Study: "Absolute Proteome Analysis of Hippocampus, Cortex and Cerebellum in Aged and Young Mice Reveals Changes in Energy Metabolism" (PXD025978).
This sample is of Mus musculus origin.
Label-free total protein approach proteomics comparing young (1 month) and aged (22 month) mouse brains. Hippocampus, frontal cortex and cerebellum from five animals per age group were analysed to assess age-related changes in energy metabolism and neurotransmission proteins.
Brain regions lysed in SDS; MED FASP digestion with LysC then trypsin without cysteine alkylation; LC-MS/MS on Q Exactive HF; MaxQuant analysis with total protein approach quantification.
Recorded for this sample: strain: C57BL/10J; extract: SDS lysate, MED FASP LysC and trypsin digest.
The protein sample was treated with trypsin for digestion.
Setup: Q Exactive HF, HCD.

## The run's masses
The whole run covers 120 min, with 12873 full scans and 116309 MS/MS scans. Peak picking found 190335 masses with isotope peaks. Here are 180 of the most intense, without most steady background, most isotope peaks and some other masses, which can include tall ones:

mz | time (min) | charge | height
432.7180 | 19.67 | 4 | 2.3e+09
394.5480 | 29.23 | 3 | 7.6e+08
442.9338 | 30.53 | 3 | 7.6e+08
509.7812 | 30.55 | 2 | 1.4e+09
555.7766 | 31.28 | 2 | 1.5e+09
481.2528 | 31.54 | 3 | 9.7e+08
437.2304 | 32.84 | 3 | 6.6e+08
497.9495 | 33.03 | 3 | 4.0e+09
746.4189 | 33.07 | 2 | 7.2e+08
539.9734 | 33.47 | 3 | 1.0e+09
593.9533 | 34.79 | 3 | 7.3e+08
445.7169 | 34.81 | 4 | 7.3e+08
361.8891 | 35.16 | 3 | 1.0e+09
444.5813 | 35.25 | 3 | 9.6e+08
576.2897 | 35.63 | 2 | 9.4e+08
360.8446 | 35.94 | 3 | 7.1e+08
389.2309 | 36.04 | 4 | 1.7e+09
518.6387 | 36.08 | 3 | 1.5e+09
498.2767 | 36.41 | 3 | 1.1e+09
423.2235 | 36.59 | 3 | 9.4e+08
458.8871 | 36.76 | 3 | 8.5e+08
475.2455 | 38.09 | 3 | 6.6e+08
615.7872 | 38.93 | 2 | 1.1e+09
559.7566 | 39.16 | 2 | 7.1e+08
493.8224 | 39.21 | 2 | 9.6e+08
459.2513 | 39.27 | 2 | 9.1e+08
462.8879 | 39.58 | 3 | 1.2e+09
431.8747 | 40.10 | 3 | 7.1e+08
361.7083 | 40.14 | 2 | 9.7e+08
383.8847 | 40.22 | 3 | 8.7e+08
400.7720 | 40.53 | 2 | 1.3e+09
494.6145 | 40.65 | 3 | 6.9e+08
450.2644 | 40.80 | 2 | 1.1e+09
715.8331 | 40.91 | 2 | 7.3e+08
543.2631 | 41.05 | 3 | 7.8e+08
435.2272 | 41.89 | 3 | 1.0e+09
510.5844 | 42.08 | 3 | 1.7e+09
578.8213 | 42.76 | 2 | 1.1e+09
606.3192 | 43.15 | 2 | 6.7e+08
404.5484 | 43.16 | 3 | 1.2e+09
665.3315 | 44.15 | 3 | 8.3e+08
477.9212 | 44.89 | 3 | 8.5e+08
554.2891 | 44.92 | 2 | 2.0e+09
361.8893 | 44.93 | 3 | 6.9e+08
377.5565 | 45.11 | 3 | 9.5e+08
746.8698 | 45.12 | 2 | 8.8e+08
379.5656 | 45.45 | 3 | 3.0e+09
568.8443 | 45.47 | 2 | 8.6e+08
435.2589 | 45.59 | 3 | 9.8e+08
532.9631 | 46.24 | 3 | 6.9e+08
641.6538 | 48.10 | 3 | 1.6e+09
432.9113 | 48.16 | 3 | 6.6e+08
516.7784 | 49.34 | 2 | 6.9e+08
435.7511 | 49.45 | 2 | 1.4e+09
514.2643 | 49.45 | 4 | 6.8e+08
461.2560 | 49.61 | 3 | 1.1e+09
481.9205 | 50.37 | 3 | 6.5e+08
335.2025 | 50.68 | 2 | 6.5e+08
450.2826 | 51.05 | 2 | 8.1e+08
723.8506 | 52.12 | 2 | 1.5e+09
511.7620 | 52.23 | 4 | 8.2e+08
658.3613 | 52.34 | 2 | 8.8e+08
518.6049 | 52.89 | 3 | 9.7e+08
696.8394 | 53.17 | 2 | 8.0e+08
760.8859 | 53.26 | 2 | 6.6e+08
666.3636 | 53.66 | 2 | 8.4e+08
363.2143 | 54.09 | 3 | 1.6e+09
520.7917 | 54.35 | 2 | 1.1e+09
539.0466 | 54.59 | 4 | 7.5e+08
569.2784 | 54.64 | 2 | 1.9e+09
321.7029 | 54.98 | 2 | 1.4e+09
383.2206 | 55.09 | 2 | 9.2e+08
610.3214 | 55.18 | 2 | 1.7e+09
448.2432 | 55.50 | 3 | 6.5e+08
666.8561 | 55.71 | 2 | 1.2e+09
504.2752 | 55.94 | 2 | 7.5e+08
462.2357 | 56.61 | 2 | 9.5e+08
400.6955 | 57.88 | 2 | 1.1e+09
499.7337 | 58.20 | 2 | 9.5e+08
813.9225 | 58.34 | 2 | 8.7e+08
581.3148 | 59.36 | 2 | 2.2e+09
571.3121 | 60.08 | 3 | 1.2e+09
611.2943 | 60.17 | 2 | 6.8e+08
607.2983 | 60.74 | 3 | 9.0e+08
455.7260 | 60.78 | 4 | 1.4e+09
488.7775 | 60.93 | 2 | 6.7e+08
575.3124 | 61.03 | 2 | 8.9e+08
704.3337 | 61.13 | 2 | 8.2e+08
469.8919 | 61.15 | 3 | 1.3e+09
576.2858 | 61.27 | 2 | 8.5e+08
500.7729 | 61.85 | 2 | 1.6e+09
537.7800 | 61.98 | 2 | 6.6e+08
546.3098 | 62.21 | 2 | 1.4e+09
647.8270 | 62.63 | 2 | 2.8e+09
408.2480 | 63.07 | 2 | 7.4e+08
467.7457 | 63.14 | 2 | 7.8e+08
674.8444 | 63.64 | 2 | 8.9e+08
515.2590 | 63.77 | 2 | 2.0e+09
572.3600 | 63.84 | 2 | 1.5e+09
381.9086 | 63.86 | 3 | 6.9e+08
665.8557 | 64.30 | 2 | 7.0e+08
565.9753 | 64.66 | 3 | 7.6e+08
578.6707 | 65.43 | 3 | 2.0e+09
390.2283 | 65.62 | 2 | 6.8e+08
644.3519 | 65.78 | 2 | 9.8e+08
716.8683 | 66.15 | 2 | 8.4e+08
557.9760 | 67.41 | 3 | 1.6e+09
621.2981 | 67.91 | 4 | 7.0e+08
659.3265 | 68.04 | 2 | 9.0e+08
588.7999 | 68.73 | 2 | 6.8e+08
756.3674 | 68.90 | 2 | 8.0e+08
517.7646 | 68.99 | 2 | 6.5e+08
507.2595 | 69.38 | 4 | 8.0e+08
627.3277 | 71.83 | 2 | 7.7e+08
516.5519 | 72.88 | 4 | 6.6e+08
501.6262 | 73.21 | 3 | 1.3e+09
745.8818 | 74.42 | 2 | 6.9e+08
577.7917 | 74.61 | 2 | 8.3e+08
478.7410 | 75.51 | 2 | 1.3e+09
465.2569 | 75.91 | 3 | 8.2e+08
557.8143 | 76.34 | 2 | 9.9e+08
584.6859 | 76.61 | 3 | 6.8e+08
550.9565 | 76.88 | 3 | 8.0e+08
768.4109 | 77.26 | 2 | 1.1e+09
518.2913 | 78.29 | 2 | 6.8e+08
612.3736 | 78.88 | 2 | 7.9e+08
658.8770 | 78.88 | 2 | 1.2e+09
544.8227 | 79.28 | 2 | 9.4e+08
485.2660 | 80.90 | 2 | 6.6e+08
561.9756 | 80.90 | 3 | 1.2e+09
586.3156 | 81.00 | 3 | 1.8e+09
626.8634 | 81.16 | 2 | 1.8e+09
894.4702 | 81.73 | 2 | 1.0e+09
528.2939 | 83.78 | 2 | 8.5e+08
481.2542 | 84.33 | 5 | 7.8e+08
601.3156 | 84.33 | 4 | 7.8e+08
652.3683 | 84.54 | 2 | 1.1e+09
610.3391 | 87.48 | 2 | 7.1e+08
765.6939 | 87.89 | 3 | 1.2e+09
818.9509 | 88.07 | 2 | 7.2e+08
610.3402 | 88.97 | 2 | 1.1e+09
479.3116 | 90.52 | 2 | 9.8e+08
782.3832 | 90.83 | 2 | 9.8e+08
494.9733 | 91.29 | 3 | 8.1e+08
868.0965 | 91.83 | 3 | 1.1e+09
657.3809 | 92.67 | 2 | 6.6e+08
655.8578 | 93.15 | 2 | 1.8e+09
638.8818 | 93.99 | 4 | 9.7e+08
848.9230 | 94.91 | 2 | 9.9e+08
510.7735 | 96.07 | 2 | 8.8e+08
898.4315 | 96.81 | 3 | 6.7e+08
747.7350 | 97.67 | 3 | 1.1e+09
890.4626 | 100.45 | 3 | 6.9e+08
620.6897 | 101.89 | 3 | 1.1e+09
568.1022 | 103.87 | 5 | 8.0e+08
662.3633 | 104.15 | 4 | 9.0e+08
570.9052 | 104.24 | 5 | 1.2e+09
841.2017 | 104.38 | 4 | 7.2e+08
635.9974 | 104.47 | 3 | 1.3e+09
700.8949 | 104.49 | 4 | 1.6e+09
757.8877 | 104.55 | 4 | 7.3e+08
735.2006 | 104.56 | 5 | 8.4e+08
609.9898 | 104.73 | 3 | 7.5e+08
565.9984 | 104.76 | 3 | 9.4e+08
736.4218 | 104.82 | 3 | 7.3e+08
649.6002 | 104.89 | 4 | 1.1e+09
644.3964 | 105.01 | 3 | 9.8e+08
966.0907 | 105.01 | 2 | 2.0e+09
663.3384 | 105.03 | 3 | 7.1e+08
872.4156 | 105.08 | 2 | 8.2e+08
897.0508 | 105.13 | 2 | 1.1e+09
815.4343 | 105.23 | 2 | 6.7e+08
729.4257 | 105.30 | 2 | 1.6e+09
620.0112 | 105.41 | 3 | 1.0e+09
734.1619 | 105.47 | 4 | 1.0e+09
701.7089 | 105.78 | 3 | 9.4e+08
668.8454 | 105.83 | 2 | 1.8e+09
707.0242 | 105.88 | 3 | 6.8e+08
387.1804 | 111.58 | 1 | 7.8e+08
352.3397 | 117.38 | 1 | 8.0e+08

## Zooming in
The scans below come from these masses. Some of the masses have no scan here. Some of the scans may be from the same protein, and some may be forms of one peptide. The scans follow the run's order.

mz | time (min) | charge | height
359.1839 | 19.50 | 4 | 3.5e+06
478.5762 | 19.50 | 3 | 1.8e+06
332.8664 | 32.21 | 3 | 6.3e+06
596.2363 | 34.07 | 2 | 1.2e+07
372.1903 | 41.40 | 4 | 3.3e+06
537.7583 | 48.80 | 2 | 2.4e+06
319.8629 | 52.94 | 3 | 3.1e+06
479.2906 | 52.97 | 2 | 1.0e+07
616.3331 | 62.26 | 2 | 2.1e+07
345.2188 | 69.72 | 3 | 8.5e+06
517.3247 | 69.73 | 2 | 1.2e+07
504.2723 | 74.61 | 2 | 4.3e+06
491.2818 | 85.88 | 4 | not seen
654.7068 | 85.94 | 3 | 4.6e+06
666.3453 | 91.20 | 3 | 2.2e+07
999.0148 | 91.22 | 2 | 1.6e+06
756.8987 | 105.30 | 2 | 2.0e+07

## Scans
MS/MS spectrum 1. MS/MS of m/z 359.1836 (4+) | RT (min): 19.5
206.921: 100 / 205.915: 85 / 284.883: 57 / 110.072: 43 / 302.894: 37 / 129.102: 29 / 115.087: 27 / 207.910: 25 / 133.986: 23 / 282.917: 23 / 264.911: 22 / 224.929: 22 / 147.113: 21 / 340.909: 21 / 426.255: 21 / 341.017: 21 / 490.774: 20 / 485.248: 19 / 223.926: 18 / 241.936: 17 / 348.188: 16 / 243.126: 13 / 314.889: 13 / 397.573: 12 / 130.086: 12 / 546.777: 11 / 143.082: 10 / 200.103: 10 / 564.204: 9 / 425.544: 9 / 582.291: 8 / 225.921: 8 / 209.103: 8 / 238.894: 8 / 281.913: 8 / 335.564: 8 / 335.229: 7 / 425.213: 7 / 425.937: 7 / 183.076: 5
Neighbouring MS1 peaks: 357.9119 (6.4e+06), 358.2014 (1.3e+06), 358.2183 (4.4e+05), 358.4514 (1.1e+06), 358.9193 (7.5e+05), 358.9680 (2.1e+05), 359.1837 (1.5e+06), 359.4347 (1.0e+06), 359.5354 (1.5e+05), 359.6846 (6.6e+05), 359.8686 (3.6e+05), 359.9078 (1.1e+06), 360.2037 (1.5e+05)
Rank 1: AAQAHEDIIHGSGK
Certainty: 0.90
From: Quinone oxidoreductase (Cryz, P47199)
Marked peaks: 110.072: imm(H); 115.087: a(2); 129.102: y(1)-18; 130.086: y(1)-17; 143.082: b(2); 147.113: y(1); 243.126: y(5)^2+; 348.188: y(4); 485.248: y(5); 546.777: y(10)^2+; 582.291: y(11)^2+

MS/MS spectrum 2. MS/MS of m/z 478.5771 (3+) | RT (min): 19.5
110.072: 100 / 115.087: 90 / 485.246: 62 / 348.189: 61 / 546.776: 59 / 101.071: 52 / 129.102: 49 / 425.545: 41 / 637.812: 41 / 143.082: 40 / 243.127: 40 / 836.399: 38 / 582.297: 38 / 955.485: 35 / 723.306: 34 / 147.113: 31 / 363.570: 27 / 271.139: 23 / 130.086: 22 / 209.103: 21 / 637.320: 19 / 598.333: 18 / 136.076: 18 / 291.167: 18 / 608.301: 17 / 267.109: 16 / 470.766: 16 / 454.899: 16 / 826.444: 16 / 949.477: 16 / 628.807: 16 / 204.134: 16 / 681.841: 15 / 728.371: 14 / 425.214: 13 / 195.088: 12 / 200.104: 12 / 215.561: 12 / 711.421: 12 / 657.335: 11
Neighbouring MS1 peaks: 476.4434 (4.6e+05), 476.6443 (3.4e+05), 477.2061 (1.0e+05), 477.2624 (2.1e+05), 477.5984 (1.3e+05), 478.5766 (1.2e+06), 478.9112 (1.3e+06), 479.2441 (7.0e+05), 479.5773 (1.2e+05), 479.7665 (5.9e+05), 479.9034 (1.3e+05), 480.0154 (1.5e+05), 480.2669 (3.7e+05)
Same neutral mass as scan 1, in a different charge state and at about the same time. The peaks in common include scan 1's b(2), y(1), y(4), y(5), y(5)^2+, y(10)^2+ and y(11)^2+.
Rank 1: AAQAHEDIIHGSGK
Certainty: 0.99
From: Quinone oxidoreductase (Cryz, P47199)
Marked peaks: 101.071: imm(Q); 110.072: imm(H); 115.087: a(2); 129.102: y(1)-18; 130.086: y(1)-17; 143.082: b(2); 147.113: y(1); 195.088: internal-HG; 200.104: internal-AQ; 204.134: y(2); 209.103: internal-AH; 243.127: y(5)^2+; 267.109: internal-HE; 271.139: b(3); 291.167: y(3); 348.189: y(4); 454.899: y(13)^3+; 485.246: y(5); 546.776: y(10)^2+; 582.297: y(11)^2+; 598.333: y(6); 637.320: y(12)-18^2+; 637.812: y(12)-17^2+; 681.841: y(13)^2+; 711.421: y(7); 723.306: b(7); 826.444: y(8); 836.399: b(8); 949.477: b(9); 955.485: y(9)

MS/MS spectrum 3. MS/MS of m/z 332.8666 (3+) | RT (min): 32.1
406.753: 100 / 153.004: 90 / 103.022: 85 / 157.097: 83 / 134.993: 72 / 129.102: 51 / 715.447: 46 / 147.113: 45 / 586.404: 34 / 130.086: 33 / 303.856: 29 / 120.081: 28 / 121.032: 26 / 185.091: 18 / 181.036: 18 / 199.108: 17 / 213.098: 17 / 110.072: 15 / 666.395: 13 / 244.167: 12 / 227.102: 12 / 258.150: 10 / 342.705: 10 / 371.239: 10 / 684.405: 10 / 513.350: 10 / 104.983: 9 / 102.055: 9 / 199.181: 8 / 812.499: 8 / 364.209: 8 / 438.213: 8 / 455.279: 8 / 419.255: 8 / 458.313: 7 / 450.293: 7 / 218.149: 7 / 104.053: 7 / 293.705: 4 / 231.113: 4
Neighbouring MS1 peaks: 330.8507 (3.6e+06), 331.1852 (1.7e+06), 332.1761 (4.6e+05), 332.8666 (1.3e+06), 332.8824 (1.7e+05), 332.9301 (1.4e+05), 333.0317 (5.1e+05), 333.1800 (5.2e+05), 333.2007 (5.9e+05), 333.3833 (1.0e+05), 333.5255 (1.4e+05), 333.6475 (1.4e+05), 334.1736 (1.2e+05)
Rank 1: SPPELRVAK
Certainty: 0.99
From: NADH-cytochrome b5 reductase 1 (Cyb5r1, Q9DB73)
Marked peaks: 102.055: imm(E); 129.102: y(1)-18; 130.086: y(1)-17; 147.113: y(1); 157.097: a(2); 185.091: b(2); 218.149: y(2); 293.705: y(5)^2+; 303.856: y(8)^3+; 406.753: y(7)^2+; 455.279: y(8)^2+; 586.404: y(5); 666.395: internal-PELRVA; 715.447: y(6); 812.499: y(7)

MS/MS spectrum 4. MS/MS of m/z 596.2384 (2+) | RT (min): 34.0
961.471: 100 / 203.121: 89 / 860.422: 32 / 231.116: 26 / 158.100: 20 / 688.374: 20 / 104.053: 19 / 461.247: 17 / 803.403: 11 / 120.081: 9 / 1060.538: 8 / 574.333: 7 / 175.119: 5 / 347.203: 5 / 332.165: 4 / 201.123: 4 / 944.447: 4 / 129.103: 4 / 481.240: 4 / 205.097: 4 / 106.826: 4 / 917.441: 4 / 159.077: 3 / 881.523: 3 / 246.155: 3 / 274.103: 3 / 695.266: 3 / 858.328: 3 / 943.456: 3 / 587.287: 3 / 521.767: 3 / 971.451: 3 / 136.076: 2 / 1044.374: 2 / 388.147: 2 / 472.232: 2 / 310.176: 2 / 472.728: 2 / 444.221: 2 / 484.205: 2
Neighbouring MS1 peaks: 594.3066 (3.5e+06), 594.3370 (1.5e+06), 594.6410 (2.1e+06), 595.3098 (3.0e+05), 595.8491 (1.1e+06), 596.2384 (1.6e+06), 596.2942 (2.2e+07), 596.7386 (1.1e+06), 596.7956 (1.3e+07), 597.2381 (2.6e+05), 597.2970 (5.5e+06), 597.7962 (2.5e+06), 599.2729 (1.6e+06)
Rank 1: FGEYCSGEDGK
Certainty: 0.90
From: Uncharacterized protein KIAA0513 (Kiaa0513, Q8R0A7)
Marked peaks: 120.081: imm(F); 129.103: y(1)-18; 136.076: imm(Y); 205.097: b(2); 695.266: y(7); 858.328: y(8); 1044.374: y(10)
Likely co-fragmented peptide: MVTGDNINTAR, 2+, precursor 596.29. Ions: 175.119: y(1); 231.116: b(2); 246.155: y(2); 332.165: b(3); 347.203: y(3); 461.247: y(4); 574.333: y(5); 688.374: y(6); 803.403: y(7); 860.422: y(8); 961.471: y(9); 1060.538: y(10)

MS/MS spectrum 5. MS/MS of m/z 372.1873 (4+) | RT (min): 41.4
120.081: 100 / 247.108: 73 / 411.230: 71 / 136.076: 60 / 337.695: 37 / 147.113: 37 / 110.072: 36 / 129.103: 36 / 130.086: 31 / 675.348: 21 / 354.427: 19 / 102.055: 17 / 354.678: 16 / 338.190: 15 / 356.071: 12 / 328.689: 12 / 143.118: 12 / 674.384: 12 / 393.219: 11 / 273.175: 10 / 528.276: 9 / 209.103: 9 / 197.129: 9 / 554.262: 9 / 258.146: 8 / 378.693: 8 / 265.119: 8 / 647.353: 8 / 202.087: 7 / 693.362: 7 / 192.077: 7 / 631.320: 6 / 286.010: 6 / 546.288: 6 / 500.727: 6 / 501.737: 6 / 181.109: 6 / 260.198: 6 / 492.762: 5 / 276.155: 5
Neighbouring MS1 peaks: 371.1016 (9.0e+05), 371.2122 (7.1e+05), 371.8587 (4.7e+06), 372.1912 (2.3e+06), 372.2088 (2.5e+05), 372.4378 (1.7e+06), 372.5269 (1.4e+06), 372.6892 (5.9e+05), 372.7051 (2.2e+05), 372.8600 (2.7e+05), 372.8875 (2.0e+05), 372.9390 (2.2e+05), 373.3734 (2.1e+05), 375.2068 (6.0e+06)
Rank 1: AHGLDRFFEHEK
Certainty: 0.90
From: Cytosolic 5'-nucleotidase 1A (Nt5c1a, A3KFX0)
Marked peaks: 102.055: imm(E); 110.072: imm(H); 120.081: imm(F); 129.103: y(1)-18; 130.086: y(1)-17; 147.113: y(1); 181.109: a(2); 209.103: b(2); 258.146: y(2)-18; 276.155: y(2); 354.427: y(11)^4+; 354.678: y(11)^4+ isotope; 554.262: y(8)^2+

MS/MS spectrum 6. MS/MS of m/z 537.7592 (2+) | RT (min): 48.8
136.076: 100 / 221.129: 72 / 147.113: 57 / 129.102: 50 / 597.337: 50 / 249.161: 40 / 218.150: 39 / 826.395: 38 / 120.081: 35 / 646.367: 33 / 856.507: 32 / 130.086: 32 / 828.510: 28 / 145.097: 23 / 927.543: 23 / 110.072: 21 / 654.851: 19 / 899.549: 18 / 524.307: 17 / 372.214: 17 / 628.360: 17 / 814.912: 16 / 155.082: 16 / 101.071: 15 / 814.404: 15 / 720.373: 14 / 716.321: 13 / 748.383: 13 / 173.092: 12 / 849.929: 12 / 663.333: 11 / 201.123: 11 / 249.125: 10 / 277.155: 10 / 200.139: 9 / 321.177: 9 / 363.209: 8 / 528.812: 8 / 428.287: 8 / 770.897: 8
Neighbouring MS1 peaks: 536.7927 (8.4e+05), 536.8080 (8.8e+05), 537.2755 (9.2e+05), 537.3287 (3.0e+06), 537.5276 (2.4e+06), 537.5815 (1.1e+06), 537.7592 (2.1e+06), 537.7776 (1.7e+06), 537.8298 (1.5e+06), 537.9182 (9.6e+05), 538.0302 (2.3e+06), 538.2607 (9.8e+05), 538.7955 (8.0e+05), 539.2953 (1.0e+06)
Rank 1: TFYDNLSSK
Certainty: 0.99
From: Cytosolic 5'-nucleotidase 1A (Nt5c1a, A3KFX0)
Marked peaks: 120.081: imm(F); 129.102: y(1)-18; 130.086: y(1)-17; 136.076: imm(Y); 147.113: y(1); 221.129: a(2); 249.125: b(2); 321.177: y(3); 663.333: y(6); 826.395: y(7)

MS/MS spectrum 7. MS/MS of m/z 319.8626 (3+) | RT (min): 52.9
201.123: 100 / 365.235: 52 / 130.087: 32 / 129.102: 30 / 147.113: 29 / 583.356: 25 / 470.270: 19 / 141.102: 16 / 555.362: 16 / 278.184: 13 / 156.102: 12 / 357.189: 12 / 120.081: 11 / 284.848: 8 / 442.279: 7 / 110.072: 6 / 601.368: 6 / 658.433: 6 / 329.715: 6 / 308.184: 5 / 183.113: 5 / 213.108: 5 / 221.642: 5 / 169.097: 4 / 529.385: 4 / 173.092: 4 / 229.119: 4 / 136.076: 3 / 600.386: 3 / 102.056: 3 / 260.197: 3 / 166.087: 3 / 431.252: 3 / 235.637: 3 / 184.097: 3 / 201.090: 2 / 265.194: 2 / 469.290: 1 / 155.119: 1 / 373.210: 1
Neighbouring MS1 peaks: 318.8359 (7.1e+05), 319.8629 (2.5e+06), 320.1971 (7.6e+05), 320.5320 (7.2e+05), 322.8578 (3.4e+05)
Rank 1: DIAERLLK
Certainty: 0.99
From: Uncharacterized protein KIAA0513 (Kiaa0513, Q8R0A7)
Marked peaks: 102.056: imm(E); 129.102: y(1)-18; 130.087: y(1)-17; 147.113: y(1); 201.123: a(2); 229.119: b(2); 260.197: y(2); 265.194: y(4)^2+; 329.715: y(5)^2+; 357.189: internal-AER; 365.235: y(6)^2+; 470.270: internal-IAER; 529.385: y(4); 658.433: y(5)

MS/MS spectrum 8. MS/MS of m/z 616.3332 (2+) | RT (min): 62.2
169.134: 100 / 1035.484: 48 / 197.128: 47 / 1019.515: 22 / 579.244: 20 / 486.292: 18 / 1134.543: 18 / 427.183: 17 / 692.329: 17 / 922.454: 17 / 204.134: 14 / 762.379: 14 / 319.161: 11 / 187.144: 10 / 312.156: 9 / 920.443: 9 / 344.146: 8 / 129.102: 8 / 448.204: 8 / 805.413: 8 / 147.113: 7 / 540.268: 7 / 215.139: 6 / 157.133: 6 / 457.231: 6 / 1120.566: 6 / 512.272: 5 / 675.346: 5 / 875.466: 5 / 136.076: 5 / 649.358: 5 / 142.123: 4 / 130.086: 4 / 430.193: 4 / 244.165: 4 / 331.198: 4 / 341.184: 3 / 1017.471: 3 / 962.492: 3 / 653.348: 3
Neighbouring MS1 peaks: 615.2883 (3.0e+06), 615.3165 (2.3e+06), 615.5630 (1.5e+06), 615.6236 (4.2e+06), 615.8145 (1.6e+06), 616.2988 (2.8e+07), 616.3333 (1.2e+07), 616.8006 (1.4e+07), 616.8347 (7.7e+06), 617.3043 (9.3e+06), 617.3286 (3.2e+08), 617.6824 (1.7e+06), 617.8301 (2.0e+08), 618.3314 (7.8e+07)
Rank 1: PVIGSEYPLEK
Certainty: 0.99
From: Quinone oxidoreductase (Cryz, P47199)
Marked peaks: 129.102: y(1)-18; 130.086: y(1)-17; 136.076: imm(Y); 147.113: y(1); 169.134: a(2); 197.128: b(2); 486.292: y(4); 649.358: y(5); 922.454: y(8)

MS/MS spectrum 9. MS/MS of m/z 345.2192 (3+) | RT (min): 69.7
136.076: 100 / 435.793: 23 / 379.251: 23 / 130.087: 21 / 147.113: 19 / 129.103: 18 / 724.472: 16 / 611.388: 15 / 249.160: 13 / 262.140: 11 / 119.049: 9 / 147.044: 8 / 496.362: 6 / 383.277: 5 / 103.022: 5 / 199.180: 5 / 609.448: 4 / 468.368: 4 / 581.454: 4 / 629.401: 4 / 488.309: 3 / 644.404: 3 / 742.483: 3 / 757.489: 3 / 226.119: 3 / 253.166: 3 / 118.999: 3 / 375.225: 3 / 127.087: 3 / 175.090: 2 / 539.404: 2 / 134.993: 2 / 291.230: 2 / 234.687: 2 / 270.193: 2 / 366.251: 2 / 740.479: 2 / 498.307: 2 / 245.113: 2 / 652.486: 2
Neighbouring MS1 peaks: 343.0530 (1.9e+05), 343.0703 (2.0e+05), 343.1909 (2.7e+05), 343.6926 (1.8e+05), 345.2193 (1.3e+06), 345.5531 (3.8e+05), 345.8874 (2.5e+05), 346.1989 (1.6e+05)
Rank 1: YLLRLLDK
Certainty: 0.99
From: NADH-cytochrome b5 reductase 1 (Cyb5r1, Q9DB73)
Marked peaks: 129.103: y(1)-18; 130.087: y(1)-17; 136.076: imm(Y); 147.113: y(1); 245.113: y(2)-17; 249.160: a(2); 262.140: y(2); 270.193: internal-LR; 375.225: y(3); 379.251: y(6)^2+; 383.277: internal-LLR; 435.793: y(7)^2+; 488.309: y(4); 496.362: internal-LLRL; 498.307: internal-RLLD; 644.404: y(5); 757.489: y(6)

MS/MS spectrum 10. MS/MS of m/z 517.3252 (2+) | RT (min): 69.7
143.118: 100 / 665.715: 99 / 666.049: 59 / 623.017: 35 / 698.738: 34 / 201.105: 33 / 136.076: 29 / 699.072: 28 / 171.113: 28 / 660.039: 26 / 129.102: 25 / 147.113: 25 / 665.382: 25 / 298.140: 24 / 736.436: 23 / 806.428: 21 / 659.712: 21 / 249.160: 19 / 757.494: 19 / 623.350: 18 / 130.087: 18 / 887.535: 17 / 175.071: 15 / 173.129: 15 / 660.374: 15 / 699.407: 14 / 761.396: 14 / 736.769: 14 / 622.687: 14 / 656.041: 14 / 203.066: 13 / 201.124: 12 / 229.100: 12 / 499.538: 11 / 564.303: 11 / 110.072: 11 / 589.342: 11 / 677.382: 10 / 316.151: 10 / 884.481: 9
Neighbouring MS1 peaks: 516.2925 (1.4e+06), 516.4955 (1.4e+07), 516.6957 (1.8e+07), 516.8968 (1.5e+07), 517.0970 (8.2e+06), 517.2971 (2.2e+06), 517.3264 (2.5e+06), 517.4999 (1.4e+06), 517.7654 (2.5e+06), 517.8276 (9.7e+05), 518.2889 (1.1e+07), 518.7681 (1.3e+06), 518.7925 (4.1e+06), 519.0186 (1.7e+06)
Rank 1: YLLRLLDK
Certainty: 0.85
From: NADH-cytochrome b5 reductase 1 (Cyb5r1, Q9DB73)
Marked peaks: 129.102: y(1)-18; 130.087: y(1)-17; 136.076: imm(Y); 147.113: y(1); 249.160: a(2); 757.494: y(6); 887.535: b(7)

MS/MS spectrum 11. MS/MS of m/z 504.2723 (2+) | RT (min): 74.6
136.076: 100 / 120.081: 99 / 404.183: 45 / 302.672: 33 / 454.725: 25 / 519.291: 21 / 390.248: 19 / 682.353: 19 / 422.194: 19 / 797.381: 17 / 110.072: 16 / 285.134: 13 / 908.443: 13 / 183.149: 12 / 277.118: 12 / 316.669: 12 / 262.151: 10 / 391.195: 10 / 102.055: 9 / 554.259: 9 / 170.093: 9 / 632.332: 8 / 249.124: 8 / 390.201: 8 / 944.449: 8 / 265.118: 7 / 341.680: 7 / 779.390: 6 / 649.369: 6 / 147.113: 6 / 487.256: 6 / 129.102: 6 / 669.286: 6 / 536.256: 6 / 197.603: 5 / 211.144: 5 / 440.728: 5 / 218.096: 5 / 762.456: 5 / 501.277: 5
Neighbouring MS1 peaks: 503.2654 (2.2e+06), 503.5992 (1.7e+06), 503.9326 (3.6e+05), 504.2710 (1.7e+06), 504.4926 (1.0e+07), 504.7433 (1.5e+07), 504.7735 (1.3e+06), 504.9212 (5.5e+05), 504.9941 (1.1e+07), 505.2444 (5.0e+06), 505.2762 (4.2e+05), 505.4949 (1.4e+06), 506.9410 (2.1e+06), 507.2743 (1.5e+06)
Rank 1: NMLAFGLNK
Certainty: 0.60
From: Uncharacterized protein KIAA0513 (Kiaa0513, Q8R0A7), if the peptide is right
Marked peaks: 120.081: imm(F); 129.102: y(1)-18; 147.113: y(1); 218.096: a(2); 316.669: y(6)-17^2+; 632.332: y(6)-17; 649.369: y(6); 762.456: y(7)

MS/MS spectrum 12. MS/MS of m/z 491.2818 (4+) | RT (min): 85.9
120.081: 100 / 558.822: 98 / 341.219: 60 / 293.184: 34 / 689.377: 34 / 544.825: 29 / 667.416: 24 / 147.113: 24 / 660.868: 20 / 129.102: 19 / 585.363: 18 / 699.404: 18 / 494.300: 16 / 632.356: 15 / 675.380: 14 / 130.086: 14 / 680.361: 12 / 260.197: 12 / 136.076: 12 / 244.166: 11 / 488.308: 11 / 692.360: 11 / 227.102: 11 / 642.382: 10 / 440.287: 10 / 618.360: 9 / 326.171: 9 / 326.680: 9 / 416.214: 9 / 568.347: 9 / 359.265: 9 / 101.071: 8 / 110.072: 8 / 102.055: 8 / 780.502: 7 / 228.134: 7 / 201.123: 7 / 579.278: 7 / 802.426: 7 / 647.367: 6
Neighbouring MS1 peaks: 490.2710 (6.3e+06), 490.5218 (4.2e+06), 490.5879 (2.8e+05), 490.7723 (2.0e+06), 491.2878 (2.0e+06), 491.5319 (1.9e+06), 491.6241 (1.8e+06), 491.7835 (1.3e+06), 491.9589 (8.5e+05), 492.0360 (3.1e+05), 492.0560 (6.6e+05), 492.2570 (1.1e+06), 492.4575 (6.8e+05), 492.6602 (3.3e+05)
Rank 1: LMRAIRVFEFGGPEVLK
Certainty: 0.99
From: Quinone oxidoreductase (Cryz, P47199)
Marked peaks: 102.055: imm(E); 120.081: imm(F); 129.102: y(1)-18; 130.086: y(1)-17; 147.113: y(1); 201.123: b(3)^2+; 227.102: internal-PE; 260.197: y(2); 293.184: b(5)^2+; 326.171: internal-PEV; 359.265: y(3); 488.308: y(4); 494.300: b(8)^2+; 558.822: b(9)^2+; 632.356: b(10)^2+; 642.382: y(6); 660.868: b(11)^2+; 689.377: b(12)^2+; 699.404: y(7); 802.426: b(14)^2+
Likely co-fragmented peptide: TSQVYLIVQVPPK, 3+, precursor 491.29. Ions: 244.166: y(2); 341.219: y(3); 416.214: b(4); 440.287: y(4); 568.347: y(5); 579.278: b(5); 667.416: y(6); 692.360: b(6); 780.502: y(7)

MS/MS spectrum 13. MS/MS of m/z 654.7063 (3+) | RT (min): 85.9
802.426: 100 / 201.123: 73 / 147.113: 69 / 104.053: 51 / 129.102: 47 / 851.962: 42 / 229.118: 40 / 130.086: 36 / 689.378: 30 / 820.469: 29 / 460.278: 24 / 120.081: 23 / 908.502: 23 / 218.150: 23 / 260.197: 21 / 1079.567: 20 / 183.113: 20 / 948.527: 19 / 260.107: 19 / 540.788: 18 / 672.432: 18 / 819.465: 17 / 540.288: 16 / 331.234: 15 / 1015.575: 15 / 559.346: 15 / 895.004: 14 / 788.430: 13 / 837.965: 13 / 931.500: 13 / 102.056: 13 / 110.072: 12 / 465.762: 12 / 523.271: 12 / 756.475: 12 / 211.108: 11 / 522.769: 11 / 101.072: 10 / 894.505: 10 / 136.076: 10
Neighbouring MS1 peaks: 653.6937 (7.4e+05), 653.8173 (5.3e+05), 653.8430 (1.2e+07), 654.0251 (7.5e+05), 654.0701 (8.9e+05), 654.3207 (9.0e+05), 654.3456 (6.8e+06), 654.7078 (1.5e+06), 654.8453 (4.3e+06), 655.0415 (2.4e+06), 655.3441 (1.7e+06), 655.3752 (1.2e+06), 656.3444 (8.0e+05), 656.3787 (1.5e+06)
The same neutral mass as scan 12, at another charge and at about the same time. The peaks in common include scan 12's b(3)^2+, b(12)^2+, b(14)^2+, y(1) and y(2).
Rank 1: LMRAIRVFEFGGPEVLK
Certainty: 0.90
From: Quinone oxidoreductase (Cryz, P47199)
Marked peaks: 102.056: imm(E); 104.053: imm(M); 120.081: imm(F); 129.102: y(1)-18; 130.086: y(1)-17; 147.113: y(1); 201.123: b(3)^2+; 260.197: y(2); 689.378: b(12)^2+; 802.426: b(14)^2+; 851.962: b(15)^2+; 908.502: b(16)^2+
Likely co-fragmented peptide: EVMQM(+15.99)LVELAK, 2+, precursor 653.84. Ions: 218.150: y(2); 229.118: b(2); 331.234: y(3); 460.278: y(4); 559.346: y(5); 672.432: y(6); 819.465: y(7)

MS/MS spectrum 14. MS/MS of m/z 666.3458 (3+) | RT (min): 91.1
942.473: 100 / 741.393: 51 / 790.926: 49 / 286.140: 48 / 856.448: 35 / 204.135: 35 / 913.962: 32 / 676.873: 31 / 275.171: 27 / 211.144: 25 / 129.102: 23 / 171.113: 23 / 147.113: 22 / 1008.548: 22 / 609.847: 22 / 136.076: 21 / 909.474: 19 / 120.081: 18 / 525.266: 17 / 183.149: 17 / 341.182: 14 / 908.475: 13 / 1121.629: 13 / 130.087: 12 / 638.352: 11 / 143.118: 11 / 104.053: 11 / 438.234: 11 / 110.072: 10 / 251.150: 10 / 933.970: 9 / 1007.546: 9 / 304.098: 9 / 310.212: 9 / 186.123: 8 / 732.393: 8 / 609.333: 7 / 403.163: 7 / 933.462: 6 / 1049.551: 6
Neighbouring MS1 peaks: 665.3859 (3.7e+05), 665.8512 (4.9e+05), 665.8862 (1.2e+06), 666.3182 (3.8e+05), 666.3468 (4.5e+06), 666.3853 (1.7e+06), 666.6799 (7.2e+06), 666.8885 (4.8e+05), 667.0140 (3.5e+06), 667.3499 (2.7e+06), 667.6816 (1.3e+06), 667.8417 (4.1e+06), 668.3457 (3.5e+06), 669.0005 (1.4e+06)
Rank 1: IGDMVEFRGPSGLLSYAGK
Certainty: 0.99
From: NADH-cytochrome b5 reductase 1 (Cyb5r1, Q9DB73)
Marked peaks: 104.053: imm(M); 120.081: imm(F); 129.102: y(1)-18; 130.087: y(1)-17; 136.076: imm(Y); 143.118: a(2); 147.113: y(1); 171.113: b(2); 186.123: y(2)-18; 204.135: y(2); 275.171: y(3); 286.140: b(3); 304.098: internal-GDM; 403.163: internal-GDMV; 438.234: y(4); 525.266: y(5); 638.352: y(6); 676.873: y(13)^2+; 732.393: y(14)-18^2+; 741.393: y(14)^2+; 790.926: y(15)^2+; 856.448: y(16)^2+; 913.962: y(17)^2+; 933.462: y(18)-18^2+; 933.970: y(18)-18^2+ isotope; 942.473: y(18)^2+

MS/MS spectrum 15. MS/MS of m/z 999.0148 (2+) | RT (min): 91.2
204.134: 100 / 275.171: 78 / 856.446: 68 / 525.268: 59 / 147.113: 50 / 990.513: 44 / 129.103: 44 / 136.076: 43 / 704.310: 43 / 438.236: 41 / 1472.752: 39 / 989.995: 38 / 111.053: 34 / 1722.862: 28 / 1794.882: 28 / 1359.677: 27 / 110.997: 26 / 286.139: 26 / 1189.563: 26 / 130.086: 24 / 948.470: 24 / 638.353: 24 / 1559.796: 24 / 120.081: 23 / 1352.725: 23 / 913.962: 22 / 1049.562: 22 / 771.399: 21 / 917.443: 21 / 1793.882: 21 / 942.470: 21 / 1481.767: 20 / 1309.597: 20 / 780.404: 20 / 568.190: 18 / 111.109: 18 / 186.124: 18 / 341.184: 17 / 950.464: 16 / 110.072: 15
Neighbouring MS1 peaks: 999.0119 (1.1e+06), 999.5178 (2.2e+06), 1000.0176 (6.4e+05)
Same neutral mass as scan 14, at another charge and at about the same time. The peaks in common include scan 14's y(2), y(3), y(4), y(5), y(6), y(16)^2+, y(17)^2+ and y(18)^2+.
Rank 1: IGDMVEFRGPSGLLSYAGK
Certainty: 0.99
From: NADH-cytochrome b5 reductase 1 (Cyb5r1, Q9DB73)
Marked peaks: 120.081: imm(F); 129.103: y(1)-18; 130.086: y(1)-17; 136.076: imm(Y); 147.113: y(1); 186.124: y(2)-18; 204.134: y(2); 275.171: y(3); 286.139: b(3); 438.236: y(4); 525.268: y(5); 638.353: y(6); 771.399: b(15)-18^2+; 780.404: b(15)^2+; 856.446: y(16)^2+; 913.962: y(17)^2+; 917.443: b(18)-17^2+; 942.470: y(18)^2+; 948.470: b(8); 989.995: precursor-18^2+; 990.513: precursor-17^2+; 1049.562: y(11); 1189.563: b(11); 1352.725: y(13); 1359.677: b(13); 1472.752: b(14); 1481.767: y(14); 1559.796: b(15); 1722.862: b(16); 1793.882: b(17); 1794.882: b(17) isotope

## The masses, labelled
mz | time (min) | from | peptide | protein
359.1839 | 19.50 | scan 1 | AAQAHEDIIHGSGK | Cryz
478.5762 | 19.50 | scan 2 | AAQAHEDIIHGSGK | Cryz
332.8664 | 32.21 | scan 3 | SPPELRVAK | Cyb5r1
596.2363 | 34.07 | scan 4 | FGEYCSGEDGK | Kiaa0513
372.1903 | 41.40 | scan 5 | AHGLDRFFEHEK | Nt5c1a
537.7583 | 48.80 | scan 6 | TFYDNLSSK | Nt5c1a
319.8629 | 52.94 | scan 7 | DIAERLLK | Kiaa0513
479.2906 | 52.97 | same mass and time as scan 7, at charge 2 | DIAERLLK | Kiaa0513
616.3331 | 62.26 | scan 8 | PVIGSEYPLEK | Cryz
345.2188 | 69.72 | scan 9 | YLLRLLDK | Cyb5r1
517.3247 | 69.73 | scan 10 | YLLRLLDK | Cyb5r1
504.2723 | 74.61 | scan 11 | NMLAFGLNK (uncertain) | Kiaa0513, if the peptide is right
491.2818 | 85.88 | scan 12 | LMRAIRVFEFGGPEVLK | Cryz
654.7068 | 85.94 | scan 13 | LMRAIRVFEFGGPEVLK | Cryz
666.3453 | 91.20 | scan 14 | IGDMVEFRGPSGLLSYAGK | Cyb5r1
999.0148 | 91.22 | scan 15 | IGDMVEFRGPSGLLSYAGK | Cyb5r1
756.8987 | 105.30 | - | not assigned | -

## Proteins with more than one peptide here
- Scans 1, 2, 8, 12 and 13: 3 peptides of Quinone oxidoreductase (Cryz, P47199). These scans cover residues 7-23 and 299-323 of its 331 residues.
- Scans 3, 9, 10, 14 and 15: 3 peptides of NADH-cytochrome b5 reductase 1 (Cyb5r1, Q9DB73). These scans cover residues 47-54, 140-158 and 169-177 of its 305 residues.
- Scans 4 and 7: 2 peptides of Uncharacterized protein KIAA0513 (Kiaa0513, Q8R0A7). These scans cover residues 121-131 and 225-232 of its 407 residues. Scan 11 may belong here too.
- Scans 5 and 6: 2 peptides of Cytosolic 5'-nucleotidase 1A (Nt5c1a, A3KFX0). These scans cover residues 29-37 and 224-235 of its 365 residues.